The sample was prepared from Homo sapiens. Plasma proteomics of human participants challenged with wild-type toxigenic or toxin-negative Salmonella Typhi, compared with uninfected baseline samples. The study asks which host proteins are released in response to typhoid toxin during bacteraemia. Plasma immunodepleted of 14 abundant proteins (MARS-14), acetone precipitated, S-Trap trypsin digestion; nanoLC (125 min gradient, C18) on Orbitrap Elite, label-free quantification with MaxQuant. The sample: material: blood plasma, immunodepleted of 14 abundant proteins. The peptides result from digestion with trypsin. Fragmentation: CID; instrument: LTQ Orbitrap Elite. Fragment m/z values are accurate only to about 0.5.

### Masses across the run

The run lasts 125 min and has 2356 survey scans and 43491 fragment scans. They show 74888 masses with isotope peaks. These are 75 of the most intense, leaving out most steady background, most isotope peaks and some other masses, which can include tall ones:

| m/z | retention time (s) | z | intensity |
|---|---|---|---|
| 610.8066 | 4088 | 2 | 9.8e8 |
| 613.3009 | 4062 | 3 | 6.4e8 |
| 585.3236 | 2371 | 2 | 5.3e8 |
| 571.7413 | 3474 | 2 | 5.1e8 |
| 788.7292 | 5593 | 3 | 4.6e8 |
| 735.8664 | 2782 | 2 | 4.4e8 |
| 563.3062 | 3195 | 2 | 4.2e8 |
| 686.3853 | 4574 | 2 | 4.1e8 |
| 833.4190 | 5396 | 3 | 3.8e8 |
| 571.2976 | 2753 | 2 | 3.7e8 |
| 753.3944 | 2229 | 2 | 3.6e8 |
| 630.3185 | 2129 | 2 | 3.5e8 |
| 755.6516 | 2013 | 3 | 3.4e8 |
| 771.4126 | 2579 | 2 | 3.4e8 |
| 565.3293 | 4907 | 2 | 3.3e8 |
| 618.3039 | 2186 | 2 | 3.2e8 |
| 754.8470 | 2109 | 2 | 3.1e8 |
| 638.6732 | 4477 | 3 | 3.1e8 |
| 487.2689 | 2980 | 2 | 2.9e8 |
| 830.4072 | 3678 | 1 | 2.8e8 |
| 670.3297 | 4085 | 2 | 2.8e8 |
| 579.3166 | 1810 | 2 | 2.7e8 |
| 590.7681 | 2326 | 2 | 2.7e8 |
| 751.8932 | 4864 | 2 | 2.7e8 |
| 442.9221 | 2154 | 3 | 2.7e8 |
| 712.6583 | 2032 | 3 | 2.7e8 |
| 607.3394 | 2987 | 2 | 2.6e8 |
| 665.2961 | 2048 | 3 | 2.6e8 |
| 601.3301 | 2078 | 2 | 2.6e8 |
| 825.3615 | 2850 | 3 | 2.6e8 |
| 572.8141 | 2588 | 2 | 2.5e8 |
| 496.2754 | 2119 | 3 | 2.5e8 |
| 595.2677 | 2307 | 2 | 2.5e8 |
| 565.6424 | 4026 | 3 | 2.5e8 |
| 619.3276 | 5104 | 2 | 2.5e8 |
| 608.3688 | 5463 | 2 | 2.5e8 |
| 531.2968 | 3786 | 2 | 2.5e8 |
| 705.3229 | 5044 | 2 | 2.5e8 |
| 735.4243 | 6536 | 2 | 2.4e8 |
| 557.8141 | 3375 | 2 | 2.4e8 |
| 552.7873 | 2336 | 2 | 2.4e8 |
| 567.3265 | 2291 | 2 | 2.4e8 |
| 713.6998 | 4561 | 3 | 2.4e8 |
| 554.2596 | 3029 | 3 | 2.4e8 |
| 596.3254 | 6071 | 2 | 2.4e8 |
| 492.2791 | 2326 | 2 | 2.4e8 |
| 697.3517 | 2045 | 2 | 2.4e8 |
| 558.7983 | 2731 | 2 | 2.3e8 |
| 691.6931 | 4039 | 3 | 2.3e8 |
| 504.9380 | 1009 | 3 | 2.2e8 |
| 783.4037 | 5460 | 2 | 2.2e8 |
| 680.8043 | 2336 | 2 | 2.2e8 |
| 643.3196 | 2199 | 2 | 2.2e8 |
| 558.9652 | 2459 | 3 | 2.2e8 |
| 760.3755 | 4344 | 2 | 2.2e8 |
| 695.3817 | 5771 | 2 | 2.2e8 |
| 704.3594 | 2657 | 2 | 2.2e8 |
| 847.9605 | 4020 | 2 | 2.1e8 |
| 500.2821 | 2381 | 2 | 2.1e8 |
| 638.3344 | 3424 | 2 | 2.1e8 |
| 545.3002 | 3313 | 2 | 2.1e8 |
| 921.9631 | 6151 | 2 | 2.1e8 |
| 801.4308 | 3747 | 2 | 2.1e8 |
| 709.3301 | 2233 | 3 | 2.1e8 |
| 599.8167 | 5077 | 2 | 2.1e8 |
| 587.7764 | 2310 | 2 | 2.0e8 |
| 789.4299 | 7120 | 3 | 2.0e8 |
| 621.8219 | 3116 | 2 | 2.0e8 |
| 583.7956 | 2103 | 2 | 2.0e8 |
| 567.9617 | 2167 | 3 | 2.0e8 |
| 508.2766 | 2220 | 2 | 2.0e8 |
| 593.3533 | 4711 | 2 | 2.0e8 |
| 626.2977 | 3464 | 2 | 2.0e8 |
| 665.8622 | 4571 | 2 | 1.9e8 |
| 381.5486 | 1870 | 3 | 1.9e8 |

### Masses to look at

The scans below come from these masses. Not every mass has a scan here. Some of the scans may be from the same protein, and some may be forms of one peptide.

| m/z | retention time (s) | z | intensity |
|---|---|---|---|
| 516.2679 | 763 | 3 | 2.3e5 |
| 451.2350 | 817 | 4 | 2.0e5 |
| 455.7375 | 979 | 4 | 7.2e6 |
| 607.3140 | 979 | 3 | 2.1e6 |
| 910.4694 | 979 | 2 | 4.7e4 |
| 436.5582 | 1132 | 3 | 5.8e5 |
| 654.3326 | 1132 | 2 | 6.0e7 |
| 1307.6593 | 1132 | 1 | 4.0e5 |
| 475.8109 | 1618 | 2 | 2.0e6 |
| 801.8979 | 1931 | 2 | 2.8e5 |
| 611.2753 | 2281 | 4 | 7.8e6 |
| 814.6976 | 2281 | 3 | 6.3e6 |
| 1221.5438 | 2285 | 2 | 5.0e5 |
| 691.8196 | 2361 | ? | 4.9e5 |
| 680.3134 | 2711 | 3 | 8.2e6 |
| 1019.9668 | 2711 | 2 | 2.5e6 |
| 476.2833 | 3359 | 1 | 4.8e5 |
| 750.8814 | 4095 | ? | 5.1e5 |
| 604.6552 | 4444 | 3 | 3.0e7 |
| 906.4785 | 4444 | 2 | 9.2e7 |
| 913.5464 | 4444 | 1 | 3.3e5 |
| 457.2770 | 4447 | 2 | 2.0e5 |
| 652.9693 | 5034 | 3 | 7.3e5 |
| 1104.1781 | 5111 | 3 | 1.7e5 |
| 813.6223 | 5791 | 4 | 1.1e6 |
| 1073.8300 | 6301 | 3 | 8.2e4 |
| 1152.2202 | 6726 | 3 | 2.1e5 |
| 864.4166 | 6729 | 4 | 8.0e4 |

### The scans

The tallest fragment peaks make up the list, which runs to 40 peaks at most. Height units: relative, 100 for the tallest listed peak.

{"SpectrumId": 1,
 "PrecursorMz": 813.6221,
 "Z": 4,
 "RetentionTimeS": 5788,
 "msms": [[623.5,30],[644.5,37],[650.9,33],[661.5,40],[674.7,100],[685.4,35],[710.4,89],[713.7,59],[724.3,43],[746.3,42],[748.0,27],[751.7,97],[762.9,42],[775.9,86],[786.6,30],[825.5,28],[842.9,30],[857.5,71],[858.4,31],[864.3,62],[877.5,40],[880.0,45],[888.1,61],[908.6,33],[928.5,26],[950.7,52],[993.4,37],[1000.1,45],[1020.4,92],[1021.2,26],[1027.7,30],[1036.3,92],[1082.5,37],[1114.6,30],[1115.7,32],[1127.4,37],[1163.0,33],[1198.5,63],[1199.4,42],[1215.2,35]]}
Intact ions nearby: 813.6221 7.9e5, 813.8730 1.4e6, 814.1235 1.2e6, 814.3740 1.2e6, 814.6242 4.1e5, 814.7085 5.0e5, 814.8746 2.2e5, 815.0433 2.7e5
Matched peaks: 623.5 is y4, 710.4 is y5, 857.5 is y6, 928.5 is y7, 1114.6 is y9, 864.3 is b14^2+, 1020.4 is b18^2+, 1127.4 is b20^2+, 1163.0 is b21^2+, 1198.5 is b22^2+, 858.4 is y6 M+1
Top hit: DGWHSWPIAHQWPQGPSAVDAAFSW[Dioxidation]EEK
Conf.: unlikely
Source protein: Hemopexin (HPX, P02790), if the peptide is right

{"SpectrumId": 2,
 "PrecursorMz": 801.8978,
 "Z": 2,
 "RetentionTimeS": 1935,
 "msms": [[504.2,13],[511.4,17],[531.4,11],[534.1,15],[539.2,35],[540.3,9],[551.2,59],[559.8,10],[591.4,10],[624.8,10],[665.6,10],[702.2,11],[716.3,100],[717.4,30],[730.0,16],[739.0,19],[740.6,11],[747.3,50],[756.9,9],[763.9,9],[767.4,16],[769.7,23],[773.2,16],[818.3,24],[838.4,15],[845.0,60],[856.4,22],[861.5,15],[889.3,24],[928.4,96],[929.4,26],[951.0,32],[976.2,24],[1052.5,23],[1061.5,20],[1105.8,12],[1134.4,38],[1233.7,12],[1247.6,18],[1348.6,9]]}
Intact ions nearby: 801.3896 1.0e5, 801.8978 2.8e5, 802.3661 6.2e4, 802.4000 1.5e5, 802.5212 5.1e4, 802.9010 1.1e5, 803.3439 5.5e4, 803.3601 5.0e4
Matched peaks: 551.2 is y5, 747.3 is y7, 818.3 is y8, 889.3 is y9, 976.2 is y10, 539.2 is y11^2+, 1134.4 is y12, 856.4 is b10, 1052.5 is b12, 534.1 is y5-NH3, 767.4 is b9-H2O, 838.4 is b10-H2O
Top hit: VQAAVGTSAAPVPSD[Dehydrated]NH
Conf.: possible
Other possibilities: VQAAVGTSAAPVPS[Dehydrated]DNH [unlikely]
Same sequence; the site is what is uncertain.
Source protein: Apolipoprotein E (APOE, P02649)

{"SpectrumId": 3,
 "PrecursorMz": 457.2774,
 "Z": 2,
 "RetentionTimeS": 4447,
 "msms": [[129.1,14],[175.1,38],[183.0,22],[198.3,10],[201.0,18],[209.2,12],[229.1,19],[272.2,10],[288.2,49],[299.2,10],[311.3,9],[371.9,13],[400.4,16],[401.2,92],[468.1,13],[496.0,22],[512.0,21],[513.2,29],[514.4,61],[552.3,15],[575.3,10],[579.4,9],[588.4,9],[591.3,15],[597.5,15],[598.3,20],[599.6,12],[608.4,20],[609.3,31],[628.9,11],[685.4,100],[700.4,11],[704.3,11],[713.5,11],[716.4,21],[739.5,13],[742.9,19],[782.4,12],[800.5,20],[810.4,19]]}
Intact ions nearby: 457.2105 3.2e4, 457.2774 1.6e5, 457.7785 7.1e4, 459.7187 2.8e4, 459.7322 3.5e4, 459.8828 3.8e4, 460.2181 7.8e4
Matched peaks: 175.1 is y1, 288.2 is y2, 401.2 is y3, 514.4 is y4, 685.4 is y6, 800.5 is y7, 229.1 is b2, 513.2 is b5, 739.5 is b7, 782.4 is y7-H2O, 608.4 is b6-H2O, 609.3 is b6-NH3, 201.0 is a2
Top hit: LDGNLIIR
Conf.: confident
Source protein: Inter-alpha-trypsin inhibitor heavy chain H4 (ITIH4, Q14624)

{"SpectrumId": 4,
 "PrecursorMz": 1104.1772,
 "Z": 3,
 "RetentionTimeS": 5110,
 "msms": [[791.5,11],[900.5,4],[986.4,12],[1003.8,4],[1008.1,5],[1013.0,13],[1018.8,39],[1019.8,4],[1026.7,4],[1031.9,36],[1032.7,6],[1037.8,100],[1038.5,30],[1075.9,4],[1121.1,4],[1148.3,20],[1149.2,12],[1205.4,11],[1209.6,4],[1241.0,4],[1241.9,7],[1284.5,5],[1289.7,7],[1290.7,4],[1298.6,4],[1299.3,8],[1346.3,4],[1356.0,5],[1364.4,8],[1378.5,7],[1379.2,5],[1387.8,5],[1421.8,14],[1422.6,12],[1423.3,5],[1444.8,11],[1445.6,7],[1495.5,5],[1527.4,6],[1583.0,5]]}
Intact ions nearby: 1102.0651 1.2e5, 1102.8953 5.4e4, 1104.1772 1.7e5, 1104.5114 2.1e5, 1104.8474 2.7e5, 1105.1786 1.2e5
Matched peaks: 900.5 is y7, 1387.8 is y11, 1444.8 is y12, 791.5 is y13^2+, 986.4 is y16^2+, 1148.3 is y20^2+, 1205.4 is y21^2+, 1364.4 is y24^2+, 1583.0 is b29^2+, 1209.6 is b13-H2O, 1445.6 is y12 M+1
Top hit: [Formyl]-SLGPNSC[Carbamidomethyl]SANGPGLYLIHGPNLYC[Carbamidomethyl]YSDVEK
Conf.: unlikely
Source protein: Hemopexin (HPX, P02790), if the peptide is right

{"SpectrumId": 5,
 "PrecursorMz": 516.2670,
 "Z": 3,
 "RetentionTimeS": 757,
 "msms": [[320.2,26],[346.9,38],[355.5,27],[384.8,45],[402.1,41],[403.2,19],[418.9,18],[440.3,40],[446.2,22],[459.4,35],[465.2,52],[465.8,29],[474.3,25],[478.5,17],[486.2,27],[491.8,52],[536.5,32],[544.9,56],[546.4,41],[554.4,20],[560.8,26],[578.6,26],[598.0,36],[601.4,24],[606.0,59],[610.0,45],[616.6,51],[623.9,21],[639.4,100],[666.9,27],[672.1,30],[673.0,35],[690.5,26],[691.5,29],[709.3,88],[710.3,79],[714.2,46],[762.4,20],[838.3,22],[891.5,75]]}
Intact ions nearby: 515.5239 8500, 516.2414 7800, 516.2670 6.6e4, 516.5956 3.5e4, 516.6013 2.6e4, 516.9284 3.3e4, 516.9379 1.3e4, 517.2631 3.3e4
Matched peaks: 459.4 is y5, 546.4 is y6, 355.5 is y7^2+, 554.4 is y11^2+, 610.0 is y12^2+, 440.3 is b4, 639.4 is b6, 320.2 is b6^2+, 838.3 is b8, 544.9 is b10^2+, 709.3 is y7 or y14^2+
Top hit: EKAE[Dehydrated]AQAQYSAAVAK
Conf.: possible
Other possibilities: E[Dehydrated]KAEAQAQYSAAVAK [possible]
Same sequence; the site is what is uncertain.
Source protein: Inter-alpha-trypsin inhibitor heavy chain H4 (ITIH4, Q14624)

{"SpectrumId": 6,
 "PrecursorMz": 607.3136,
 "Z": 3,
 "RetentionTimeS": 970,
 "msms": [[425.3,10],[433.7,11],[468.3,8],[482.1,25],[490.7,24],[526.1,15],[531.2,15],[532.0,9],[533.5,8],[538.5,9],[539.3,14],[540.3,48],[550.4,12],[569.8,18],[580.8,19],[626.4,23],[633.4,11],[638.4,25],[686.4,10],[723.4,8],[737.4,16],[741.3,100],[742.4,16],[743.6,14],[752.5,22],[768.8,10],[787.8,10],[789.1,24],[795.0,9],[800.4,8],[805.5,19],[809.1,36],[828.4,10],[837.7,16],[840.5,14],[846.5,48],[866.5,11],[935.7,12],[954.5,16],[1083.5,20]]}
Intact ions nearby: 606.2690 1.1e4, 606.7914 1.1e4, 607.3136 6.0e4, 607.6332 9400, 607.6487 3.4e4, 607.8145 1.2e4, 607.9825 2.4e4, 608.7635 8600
Matched peaks: 626.4 is y6, 741.3 is y7, 840.5 is y8, 954.5 is y9, 1083.5 is y10, 789.1 is y15^2+, 846.5 is y16^2+, 539.3 is b5, 638.4 is b6, 737.4 is b7, 866.5 is b8, 433.7 is b8^2+, 490.7 is b9^2+, 540.3 is b10^2+, 633.4 is b12^2+, 752.5 is b14^2+, 809.1 is b15^2+, 723.4 is y7-H2O, 533.5 is y10-H2O^2+, 828.4 is b16-H2O^2+, 837.7 is b16^2+ or y16-H2O^2+, 742.4 is y7 M+1
Top hit: KDGTHVVENVDATHIGK
Conf.: confident
Source protein: Coagulation factor XIII A chain (F13A1, P00488)

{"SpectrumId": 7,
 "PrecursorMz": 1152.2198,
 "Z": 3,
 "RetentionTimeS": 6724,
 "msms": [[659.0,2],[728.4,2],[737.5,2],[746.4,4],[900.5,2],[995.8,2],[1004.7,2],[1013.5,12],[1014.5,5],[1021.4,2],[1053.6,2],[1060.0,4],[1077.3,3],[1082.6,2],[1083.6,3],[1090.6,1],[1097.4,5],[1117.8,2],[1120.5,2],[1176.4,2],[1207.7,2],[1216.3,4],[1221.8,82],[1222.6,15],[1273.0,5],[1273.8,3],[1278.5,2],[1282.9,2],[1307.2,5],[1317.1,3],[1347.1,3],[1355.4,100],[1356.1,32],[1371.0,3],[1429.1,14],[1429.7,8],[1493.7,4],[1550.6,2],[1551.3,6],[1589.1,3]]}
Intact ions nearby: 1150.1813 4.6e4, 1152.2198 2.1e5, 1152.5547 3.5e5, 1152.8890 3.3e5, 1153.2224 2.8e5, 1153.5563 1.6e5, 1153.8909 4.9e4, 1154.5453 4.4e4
Matched peaks: 1221.8 is y22^2+, 1278.5 is y23^2+, 1355.4 is y25^2+, 1429.1 is y26^2+, 1550.6 is y28^2+, 900.5 is b8, 1013.5 is b9, 1082.6 is a10, 1014.5 is b9 M+1
Top hit: LLQDEFPGIPSPLDAAVEC[Carbamidomethyl]HRGEC[Carbamidomethyl]QAEGVLF
Conf.: probable
Source protein: Hemopexin (HPX, P02790)

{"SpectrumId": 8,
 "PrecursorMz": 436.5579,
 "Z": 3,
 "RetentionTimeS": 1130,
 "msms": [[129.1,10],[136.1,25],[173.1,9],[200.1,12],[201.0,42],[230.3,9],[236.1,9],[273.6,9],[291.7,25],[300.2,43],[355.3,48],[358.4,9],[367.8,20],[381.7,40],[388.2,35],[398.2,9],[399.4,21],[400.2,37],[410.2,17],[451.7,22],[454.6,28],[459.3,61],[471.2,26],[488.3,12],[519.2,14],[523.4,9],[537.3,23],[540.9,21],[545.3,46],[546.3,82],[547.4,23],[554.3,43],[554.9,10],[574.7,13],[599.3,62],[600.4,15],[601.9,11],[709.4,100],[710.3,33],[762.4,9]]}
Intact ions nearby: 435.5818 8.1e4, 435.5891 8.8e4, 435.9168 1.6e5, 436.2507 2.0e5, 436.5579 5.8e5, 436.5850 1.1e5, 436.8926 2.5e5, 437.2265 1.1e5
Matched peaks: 388.2 is y4, 459.3 is y5, 230.3 is y5^2+, 546.3 is y6, 273.6 is y6^2+, 709.4 is y7, 355.3 is y7^2+, 454.6 is y9^2+, 519.2 is y10^2+, 554.3 is y11^2+, 201.0 is b2, 400.2 is b4, 471.2 is b5, 599.3 is b6, 300.2 is b6^2+, 762.4 is b7, 381.7 is b7^2+, 129.1 is y1-H2O, 200.1 is y2-H2O, 410.2 is y8-H2O^2+, 451.7 is b9-H2O^2+, 173.1 is a2, 136.1 is imm Y, 547.4 is y6 M+1, 600.4 is b6 M+1, 710.3 is y7 M+1
Top hit: AEAQAQYSAAVAK
Conf.: confident
Source protein: Inter-alpha-trypsin inhibitor heavy chain H4 (ITIH4, Q14624)

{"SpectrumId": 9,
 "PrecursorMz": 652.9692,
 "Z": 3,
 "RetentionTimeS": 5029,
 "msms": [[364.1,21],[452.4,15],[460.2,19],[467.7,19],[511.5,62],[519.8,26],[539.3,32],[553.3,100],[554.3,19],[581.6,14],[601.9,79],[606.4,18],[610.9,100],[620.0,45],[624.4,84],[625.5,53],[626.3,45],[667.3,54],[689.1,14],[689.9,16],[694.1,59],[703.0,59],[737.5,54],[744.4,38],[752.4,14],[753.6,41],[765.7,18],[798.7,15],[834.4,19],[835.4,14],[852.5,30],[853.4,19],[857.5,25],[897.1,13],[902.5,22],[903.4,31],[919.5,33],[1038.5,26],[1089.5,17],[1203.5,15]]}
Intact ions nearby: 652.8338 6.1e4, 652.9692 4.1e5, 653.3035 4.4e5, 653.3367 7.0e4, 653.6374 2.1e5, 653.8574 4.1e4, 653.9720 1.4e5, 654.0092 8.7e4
Matched peaks: 452.4 is y4, 624.4 is y6, 737.5 is y7, 852.5 is y8, 1038.5 is y9, 519.8 is y9^2+, 919.5 is b7, 460.2 is b7^2+, 610.9 is b9^2+, 667.3 is b10^2+, 703.0 is b11^2+, 753.6 is b12^2+, 606.4 is y6-H2O, 902.5 is b7-NH3, 601.9 is b9-H2O^2+, 694.1 is b11-H2O^2+, 897.1 is b15-H2O^2+, 553.3 is y5 or b8^2+, 744.4 is b12-H2O^2+ or a6, 853.4 is y8 M+1
Top hit: QGDREWFWDLATGTM[Oxidation]K
Conf.: probable
Source protein: Hemopexin (HPX, P02790)

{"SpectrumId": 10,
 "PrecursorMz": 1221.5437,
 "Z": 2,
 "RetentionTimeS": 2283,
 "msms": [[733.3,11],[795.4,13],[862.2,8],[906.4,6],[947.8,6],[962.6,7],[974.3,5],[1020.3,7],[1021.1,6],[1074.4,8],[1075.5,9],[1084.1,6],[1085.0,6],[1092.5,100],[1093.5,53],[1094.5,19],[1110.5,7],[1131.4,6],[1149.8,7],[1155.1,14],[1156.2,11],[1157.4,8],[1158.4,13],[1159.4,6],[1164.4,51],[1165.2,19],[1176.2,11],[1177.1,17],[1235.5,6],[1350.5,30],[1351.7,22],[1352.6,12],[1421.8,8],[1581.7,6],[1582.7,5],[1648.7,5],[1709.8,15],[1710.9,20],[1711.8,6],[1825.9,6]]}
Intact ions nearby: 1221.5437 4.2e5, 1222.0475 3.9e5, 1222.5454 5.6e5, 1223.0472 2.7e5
Matched peaks: 795.4 is y7, 1092.5 is y10, 1709.8 is y15, 962.6 is y17^2+, 1084.1 is y19^2+, 1164.4 is y20^2+, 733.3 is b6, 862.2 is b7, 1350.5 is b11, 1074.4 is y10-H2O, 1155.1 is y20-H2O^2+, 1093.5 is y10 M+1, 1351.7 is b11 M+1, 1710.9 is y15 M+1
Top hit: DC[Carbamidomethyl]KDVDEC[Carbamidomethyl]SLKPSIC[Carbamidomethyl]GTAVC[Carbamidomethyl]K
Conf.: probable
Source protein: Vitamin K-dependent protein S (PROS1, P07225)

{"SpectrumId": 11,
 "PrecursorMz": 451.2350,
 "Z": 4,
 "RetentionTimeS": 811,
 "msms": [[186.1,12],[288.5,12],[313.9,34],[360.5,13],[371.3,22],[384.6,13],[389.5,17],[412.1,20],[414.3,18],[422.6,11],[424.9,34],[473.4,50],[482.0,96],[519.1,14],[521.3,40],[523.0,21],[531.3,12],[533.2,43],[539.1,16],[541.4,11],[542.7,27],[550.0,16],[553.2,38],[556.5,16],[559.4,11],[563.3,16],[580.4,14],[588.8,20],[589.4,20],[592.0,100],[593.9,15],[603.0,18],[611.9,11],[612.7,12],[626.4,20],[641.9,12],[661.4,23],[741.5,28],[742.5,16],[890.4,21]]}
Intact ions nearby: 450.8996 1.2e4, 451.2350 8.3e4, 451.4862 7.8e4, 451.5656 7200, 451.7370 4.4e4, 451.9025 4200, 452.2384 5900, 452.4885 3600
Matched peaks: 626.4 is y6, 313.9 is y6^2+, 741.5 is y7, 371.3 is y7^2+, 542.7 is y10^2+, 592.0 is y11^2+, 521.3 is b5, 360.5 is b7^2+, 424.9 is b8^2+, 482.0 is b9^2+, 531.3 is b10^2+, 588.8 is b11^2+, 186.1 is y2-H2O, 742.5 is y7 M+1
Top hit: KD[Dehydrated]GTHVVENVDATHIGK
Conf.: possible
Other possibilities: KDGT[Dehydrated]HVVENVDATHIGK [unlikely]; KDGTHVVE[Dehydrated]NVDATHIGK [unlikely]
Same sequence; the site is what is uncertain.
Source protein: Coagulation factor XIII A chain (F13A1, P00488)

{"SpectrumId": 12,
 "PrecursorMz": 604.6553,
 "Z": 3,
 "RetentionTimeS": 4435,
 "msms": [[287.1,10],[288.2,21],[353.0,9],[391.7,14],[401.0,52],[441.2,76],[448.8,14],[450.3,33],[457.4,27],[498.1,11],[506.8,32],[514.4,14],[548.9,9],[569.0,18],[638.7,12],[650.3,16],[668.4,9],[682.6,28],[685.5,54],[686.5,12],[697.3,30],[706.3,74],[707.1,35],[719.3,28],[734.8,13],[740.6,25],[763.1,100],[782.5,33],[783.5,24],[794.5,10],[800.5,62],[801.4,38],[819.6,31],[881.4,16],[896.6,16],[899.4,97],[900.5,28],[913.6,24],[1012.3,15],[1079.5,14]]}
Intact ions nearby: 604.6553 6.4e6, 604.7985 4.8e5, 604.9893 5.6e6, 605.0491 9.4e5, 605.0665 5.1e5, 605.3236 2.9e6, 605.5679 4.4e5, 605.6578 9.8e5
Against scan 3, the neutral mass is about 898.40 Da heavier. The peaks in common include that scan's y2, y4, y6 and y7.
Matched peaks: 288.2 is y2, 514.4 is y4, 685.5 is y6, 800.5 is y7, 913.6 is y8, 457.4 is y8^2+, 899.4 is b8, 450.3 is b8^2+, 650.3 is b12^2+, 706.3 is b13^2+, 763.1 is b14^2+, 819.6 is b15^2+, 668.4 is y6-NH3, 896.6 is y8-NH3, 881.4 is b8-H2O, 441.2 is b8-H2O^2+, 401.0 is y7^2+ or b7^2+, 506.8 is y9^2+ or b9^2+, 782.5 is y7-H2O or b7-H2O, 686.5 is y6 M+1, 801.4 is y7 M+1, 900.5 is b8 M+1
Top hit: SPEQQETVLDGNLIIR
Conf.: probable
Source protein: Inter-alpha-trypsin inhibitor heavy chain H4 (ITIH4, Q14624)

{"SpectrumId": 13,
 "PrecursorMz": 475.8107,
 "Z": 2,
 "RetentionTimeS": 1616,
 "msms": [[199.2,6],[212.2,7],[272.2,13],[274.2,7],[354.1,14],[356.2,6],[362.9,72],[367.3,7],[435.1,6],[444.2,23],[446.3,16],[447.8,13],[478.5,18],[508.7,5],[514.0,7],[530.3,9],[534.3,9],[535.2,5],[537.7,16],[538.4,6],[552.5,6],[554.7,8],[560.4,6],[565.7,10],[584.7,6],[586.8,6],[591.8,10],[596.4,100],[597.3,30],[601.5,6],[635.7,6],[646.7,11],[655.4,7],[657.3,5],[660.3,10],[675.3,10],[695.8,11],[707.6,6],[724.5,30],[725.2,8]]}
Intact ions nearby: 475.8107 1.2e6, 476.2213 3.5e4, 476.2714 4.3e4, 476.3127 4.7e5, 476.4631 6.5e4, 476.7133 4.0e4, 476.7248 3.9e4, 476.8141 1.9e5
Matched peaks: 272.2 is y2, 596.4 is y5, 724.5 is y6, 362.9 is y6^2+, 707.6 is y6-NH3, 199.2 is a2, 597.3 is y5 M+1
Top hit: LIKPINPR
Conf.: confident
Source protein: Vitamin K-dependent protein S (PROS1, P07225)

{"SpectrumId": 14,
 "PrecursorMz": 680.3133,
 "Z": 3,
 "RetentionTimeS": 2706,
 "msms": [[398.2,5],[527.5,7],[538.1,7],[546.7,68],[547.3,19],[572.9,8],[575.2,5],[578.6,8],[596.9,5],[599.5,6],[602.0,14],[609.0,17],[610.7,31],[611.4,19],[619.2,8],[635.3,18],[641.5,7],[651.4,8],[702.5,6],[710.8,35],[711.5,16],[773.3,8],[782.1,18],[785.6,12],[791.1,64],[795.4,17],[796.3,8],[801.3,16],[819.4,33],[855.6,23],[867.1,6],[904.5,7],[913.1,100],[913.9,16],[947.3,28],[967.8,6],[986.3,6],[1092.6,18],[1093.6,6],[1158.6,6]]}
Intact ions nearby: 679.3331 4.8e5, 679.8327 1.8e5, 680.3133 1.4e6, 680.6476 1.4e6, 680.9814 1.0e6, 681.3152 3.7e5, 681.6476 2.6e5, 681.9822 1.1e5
Against scan 10, the neutral mass is about 403.15 Da lighter. The peaks in common include scan 10's y7 and y10. Moved by the same mass: scan 10's b11 to 947.3 (b8 here).
Matched peaks: 635.3 is y6, 795.4 is y7, 398.2 is y7^2+, 1092.6 is y10, 546.7 is y10^2+, 610.7 is y11^2+, 710.8 is y13^2+, 791.1 is y14^2+, 855.6 is y15^2+, 913.1 is y16^2+, 609.0 is y16^3+, 619.2 is b5, 819.4 is b7, 947.3 is b8, 867.1 is b16^2+, 602.0 is y11-H2O^2+, 801.3 is b7-H2O, 773.3 is b14-NH3^2+ or b14-H2O^2+, 782.1 is b14^2+ or y14-H2O^2+, 796.3 is y7 M+1, 1093.6 is y10 M+1
Top hit: DVDEC[Carbamidomethyl]SLKPSIC[Carbamidomethyl]GTAVC[Carbamidomethyl]K
Conf.: confident
Source protein: Vitamin K-dependent protein S (PROS1, P07225)

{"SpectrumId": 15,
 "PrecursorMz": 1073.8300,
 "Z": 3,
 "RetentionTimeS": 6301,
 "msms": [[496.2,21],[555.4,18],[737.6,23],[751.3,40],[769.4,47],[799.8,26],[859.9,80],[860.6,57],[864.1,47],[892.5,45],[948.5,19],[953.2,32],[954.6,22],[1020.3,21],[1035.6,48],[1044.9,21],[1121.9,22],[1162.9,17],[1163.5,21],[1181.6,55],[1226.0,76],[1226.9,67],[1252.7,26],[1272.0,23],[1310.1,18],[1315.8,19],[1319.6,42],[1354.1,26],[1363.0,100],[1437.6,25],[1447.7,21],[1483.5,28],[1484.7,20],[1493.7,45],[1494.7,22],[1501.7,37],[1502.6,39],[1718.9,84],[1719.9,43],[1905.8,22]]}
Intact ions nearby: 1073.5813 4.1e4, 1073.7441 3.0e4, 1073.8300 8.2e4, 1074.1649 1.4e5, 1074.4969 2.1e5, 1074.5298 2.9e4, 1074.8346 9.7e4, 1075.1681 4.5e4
Matched peaks: 1181.6 is y10, 1252.7 is y11, 1493.7 is y14, 1718.9 is y16, 859.9 is y16^2+, 953.2 is y17^2+, 1226.0 is y22^2+, 1319.6 is y23^2+, 1363.0 is y24^2+, 954.6 is y25^3+, 1035.6 is y27^3+, 496.2 is b4, 769.4 is b6, 1501.7 is b12, 799.8 is b13^2+, 864.1 is b14^2+, 892.5 is b15^2+, 1020.3 is b18^2+, 1162.9 is b21^2+, 1272.0 is b23^2+, 1163.5 is y10-H2O, 1310.1 is y23-H2O^2+, 751.3 is b12^2+ or b6-H2O, 1354.1 is y24-NH3^2+ or y24-H2O^2+, 1494.7 is y14 M+1, 1502.6 is b12 M+1, 1719.9 is y16 M+1
Top hit: DGWHSWPIAHQWPQGPSAVDAAFSWEEK
Conf.: probable
Source protein: Hemopexin (HPX, P02790)

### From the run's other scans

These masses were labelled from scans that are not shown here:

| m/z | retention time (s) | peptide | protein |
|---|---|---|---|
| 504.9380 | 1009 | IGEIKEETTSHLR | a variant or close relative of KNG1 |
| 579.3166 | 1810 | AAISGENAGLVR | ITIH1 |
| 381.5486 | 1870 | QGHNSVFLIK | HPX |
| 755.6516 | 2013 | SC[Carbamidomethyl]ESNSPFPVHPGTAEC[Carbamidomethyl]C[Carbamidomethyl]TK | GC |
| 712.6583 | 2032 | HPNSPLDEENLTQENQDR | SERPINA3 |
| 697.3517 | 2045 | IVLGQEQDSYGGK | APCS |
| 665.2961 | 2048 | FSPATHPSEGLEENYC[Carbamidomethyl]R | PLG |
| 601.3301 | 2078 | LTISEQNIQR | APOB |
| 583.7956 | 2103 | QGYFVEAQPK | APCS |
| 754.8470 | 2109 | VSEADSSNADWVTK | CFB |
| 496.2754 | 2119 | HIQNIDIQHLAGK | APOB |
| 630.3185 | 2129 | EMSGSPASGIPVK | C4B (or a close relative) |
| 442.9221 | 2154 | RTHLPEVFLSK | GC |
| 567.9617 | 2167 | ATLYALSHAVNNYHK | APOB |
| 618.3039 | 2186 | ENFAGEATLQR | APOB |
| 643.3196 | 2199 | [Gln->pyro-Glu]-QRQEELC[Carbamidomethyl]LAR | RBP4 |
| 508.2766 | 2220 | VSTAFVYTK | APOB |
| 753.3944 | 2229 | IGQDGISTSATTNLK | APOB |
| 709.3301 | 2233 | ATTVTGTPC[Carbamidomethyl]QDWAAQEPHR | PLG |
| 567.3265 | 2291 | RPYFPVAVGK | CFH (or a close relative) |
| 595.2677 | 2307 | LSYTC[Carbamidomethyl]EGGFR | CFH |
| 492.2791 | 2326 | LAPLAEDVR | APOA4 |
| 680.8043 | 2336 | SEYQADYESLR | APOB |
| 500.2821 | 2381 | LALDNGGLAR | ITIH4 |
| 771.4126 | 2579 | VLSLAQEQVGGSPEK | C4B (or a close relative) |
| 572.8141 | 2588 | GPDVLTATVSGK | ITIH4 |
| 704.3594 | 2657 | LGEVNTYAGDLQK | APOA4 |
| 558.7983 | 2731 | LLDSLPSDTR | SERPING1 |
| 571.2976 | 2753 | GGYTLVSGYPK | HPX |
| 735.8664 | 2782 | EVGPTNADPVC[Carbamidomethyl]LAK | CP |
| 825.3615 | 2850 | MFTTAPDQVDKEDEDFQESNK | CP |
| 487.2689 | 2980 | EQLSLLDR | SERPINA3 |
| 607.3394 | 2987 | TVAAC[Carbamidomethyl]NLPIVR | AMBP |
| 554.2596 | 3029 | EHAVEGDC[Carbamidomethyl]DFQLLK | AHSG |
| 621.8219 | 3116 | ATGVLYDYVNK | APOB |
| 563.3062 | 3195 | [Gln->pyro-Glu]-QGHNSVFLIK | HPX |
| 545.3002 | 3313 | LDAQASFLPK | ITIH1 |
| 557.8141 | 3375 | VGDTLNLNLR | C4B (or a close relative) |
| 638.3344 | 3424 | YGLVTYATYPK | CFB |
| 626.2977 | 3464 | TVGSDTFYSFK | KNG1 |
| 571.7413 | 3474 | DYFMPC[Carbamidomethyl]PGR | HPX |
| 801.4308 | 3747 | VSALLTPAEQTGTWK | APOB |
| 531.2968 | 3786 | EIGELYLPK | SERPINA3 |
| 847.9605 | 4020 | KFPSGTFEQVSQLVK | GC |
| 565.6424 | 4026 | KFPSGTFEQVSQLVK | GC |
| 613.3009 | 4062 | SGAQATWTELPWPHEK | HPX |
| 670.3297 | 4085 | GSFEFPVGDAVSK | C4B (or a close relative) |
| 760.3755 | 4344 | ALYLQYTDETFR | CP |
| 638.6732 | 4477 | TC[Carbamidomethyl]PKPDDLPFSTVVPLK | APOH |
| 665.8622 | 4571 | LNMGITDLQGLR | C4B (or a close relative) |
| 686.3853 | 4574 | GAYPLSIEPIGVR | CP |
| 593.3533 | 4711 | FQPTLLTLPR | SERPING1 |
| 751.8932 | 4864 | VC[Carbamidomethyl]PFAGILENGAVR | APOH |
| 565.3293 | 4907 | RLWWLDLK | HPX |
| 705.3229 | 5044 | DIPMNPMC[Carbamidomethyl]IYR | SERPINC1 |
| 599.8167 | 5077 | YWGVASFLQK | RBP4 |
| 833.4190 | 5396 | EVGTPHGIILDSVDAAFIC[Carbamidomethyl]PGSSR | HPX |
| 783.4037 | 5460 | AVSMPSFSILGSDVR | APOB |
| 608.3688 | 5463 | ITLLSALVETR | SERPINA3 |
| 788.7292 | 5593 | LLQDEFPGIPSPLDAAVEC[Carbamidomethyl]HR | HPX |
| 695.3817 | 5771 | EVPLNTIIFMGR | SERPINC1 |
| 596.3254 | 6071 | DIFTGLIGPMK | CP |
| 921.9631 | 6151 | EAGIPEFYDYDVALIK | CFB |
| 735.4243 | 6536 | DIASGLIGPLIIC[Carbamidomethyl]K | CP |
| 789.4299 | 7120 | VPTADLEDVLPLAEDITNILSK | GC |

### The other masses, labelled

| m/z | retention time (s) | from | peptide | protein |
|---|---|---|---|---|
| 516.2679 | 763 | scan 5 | EKAE[Dehydrated]AQAQYSAAVAK (site uncertain) | ITIH4 |
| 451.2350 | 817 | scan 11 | KD[Dehydrated]GTHVVENVDATHIGK (site uncertain) | F13A1 |
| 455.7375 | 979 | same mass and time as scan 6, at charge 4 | KDGTHVVENVDATHIGK | F13A1 |
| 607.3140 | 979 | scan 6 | KDGTHVVENVDATHIGK | F13A1 |
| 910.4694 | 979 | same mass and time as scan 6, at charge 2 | KDGTHVVENVDATHIGK | F13A1 |
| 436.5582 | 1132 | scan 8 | AEAQAQYSAAVAK | ITIH4 |
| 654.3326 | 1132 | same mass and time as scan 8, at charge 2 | AEAQAQYSAAVAK | ITIH4 |
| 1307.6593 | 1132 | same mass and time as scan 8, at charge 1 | AEAQAQYSAAVAK | ITIH4 |
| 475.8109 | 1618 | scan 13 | LIKPINPR | PROS1 |
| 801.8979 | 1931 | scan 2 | VQAAVGTSAAPVPSD[Dehydrated]NH (site uncertain) | APOE |
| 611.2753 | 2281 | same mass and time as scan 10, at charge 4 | DC[Carbamidomethyl]KDVDEC[Carbamidomethyl]SLKPSIC[Carbamidomethyl]GTAVC[Carbamidomethyl]K | PROS1 |
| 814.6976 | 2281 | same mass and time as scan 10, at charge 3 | DC[Carbamidomethyl]KDVDEC[Carbamidomethyl]SLKPSIC[Carbamidomethyl]GTAVC[Carbamidomethyl]K | PROS1 |
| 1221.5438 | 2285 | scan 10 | DC[Carbamidomethyl]KDVDEC[Carbamidomethyl]SLKPSIC[Carbamidomethyl]GTAVC[Carbamidomethyl]K | PROS1 |
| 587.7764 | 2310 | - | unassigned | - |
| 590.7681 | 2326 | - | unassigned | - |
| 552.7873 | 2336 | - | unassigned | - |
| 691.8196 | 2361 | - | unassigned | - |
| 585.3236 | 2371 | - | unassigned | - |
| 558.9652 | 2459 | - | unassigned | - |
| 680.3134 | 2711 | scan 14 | DVDEC[Carbamidomethyl]SLKPSIC[Carbamidomethyl]GTAVC[Carbamidomethyl]K | PROS1 |
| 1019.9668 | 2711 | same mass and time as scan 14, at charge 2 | DVDEC[Carbamidomethyl]SLKPSIC[Carbamidomethyl]GTAVC[Carbamidomethyl]K | PROS1 |
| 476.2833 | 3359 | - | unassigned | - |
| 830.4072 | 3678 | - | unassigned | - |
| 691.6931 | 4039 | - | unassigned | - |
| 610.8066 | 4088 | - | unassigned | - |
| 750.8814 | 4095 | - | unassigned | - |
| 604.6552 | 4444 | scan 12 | SPEQQETVLDGNLIIR | ITIH4 |
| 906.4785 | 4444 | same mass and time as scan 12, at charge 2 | SPEQQETVLDGNLIIR | ITIH4 |
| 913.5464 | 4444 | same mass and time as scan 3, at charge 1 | LDGNLIIR | ITIH4 |
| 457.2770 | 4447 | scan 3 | LDGNLIIR | ITIH4 |
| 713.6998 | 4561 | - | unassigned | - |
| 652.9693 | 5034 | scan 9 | QGDREWFWDLATGTM[Oxidation]K | HPX |
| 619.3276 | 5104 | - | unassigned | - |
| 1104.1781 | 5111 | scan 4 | [Formyl]-SLGPNSC[Carbamidomethyl]SANGPGLYLIHGPNLYC[Carbamidomethyl]YSDVEK (only a guess) | HPX, if the peptide is right |
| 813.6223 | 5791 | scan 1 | DGWHSWPIAHQWPQGPSAVDAAFSW[Dioxidation]EEK (only a guess) | HPX, if the peptide is right |
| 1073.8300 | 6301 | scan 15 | DGWHSWPIAHQWPQGPSAVDAAFSWEEK | HPX |
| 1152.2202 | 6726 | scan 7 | LLQDEFPGIPSPLDAAVEC[Carbamidomethyl]HRGEC[Carbamidomethyl]QAEGVLF | HPX |
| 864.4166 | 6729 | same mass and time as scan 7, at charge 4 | LLQDEFPGIPSPLDAAVEC[Carbamidomethyl]HRGEC[Carbamidomethyl]QAEGVLF | HPX |

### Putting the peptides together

- Scans 3, 5, 8 and 12: 4 peptides of Inter-alpha-trypsin inhibitor heavy chain H4 (ITIH4, Q14624). These scans cover residues 97-111 and 225-240 of its 930 residues.
- Scans 7, 9 and 15: 3 peptides of Hemopexin (HPX, P02790). These scans cover residues 131-161, 163-178 and 290-317 of its 462 residues. Scans 1 and 4 may belong here too.
- Scans 10, 13 and 14: 3 peptides of Vitamin K-dependent protein S (PROS1, P07225). These scans cover residues 198-218 and 438-445 of its 676 residues.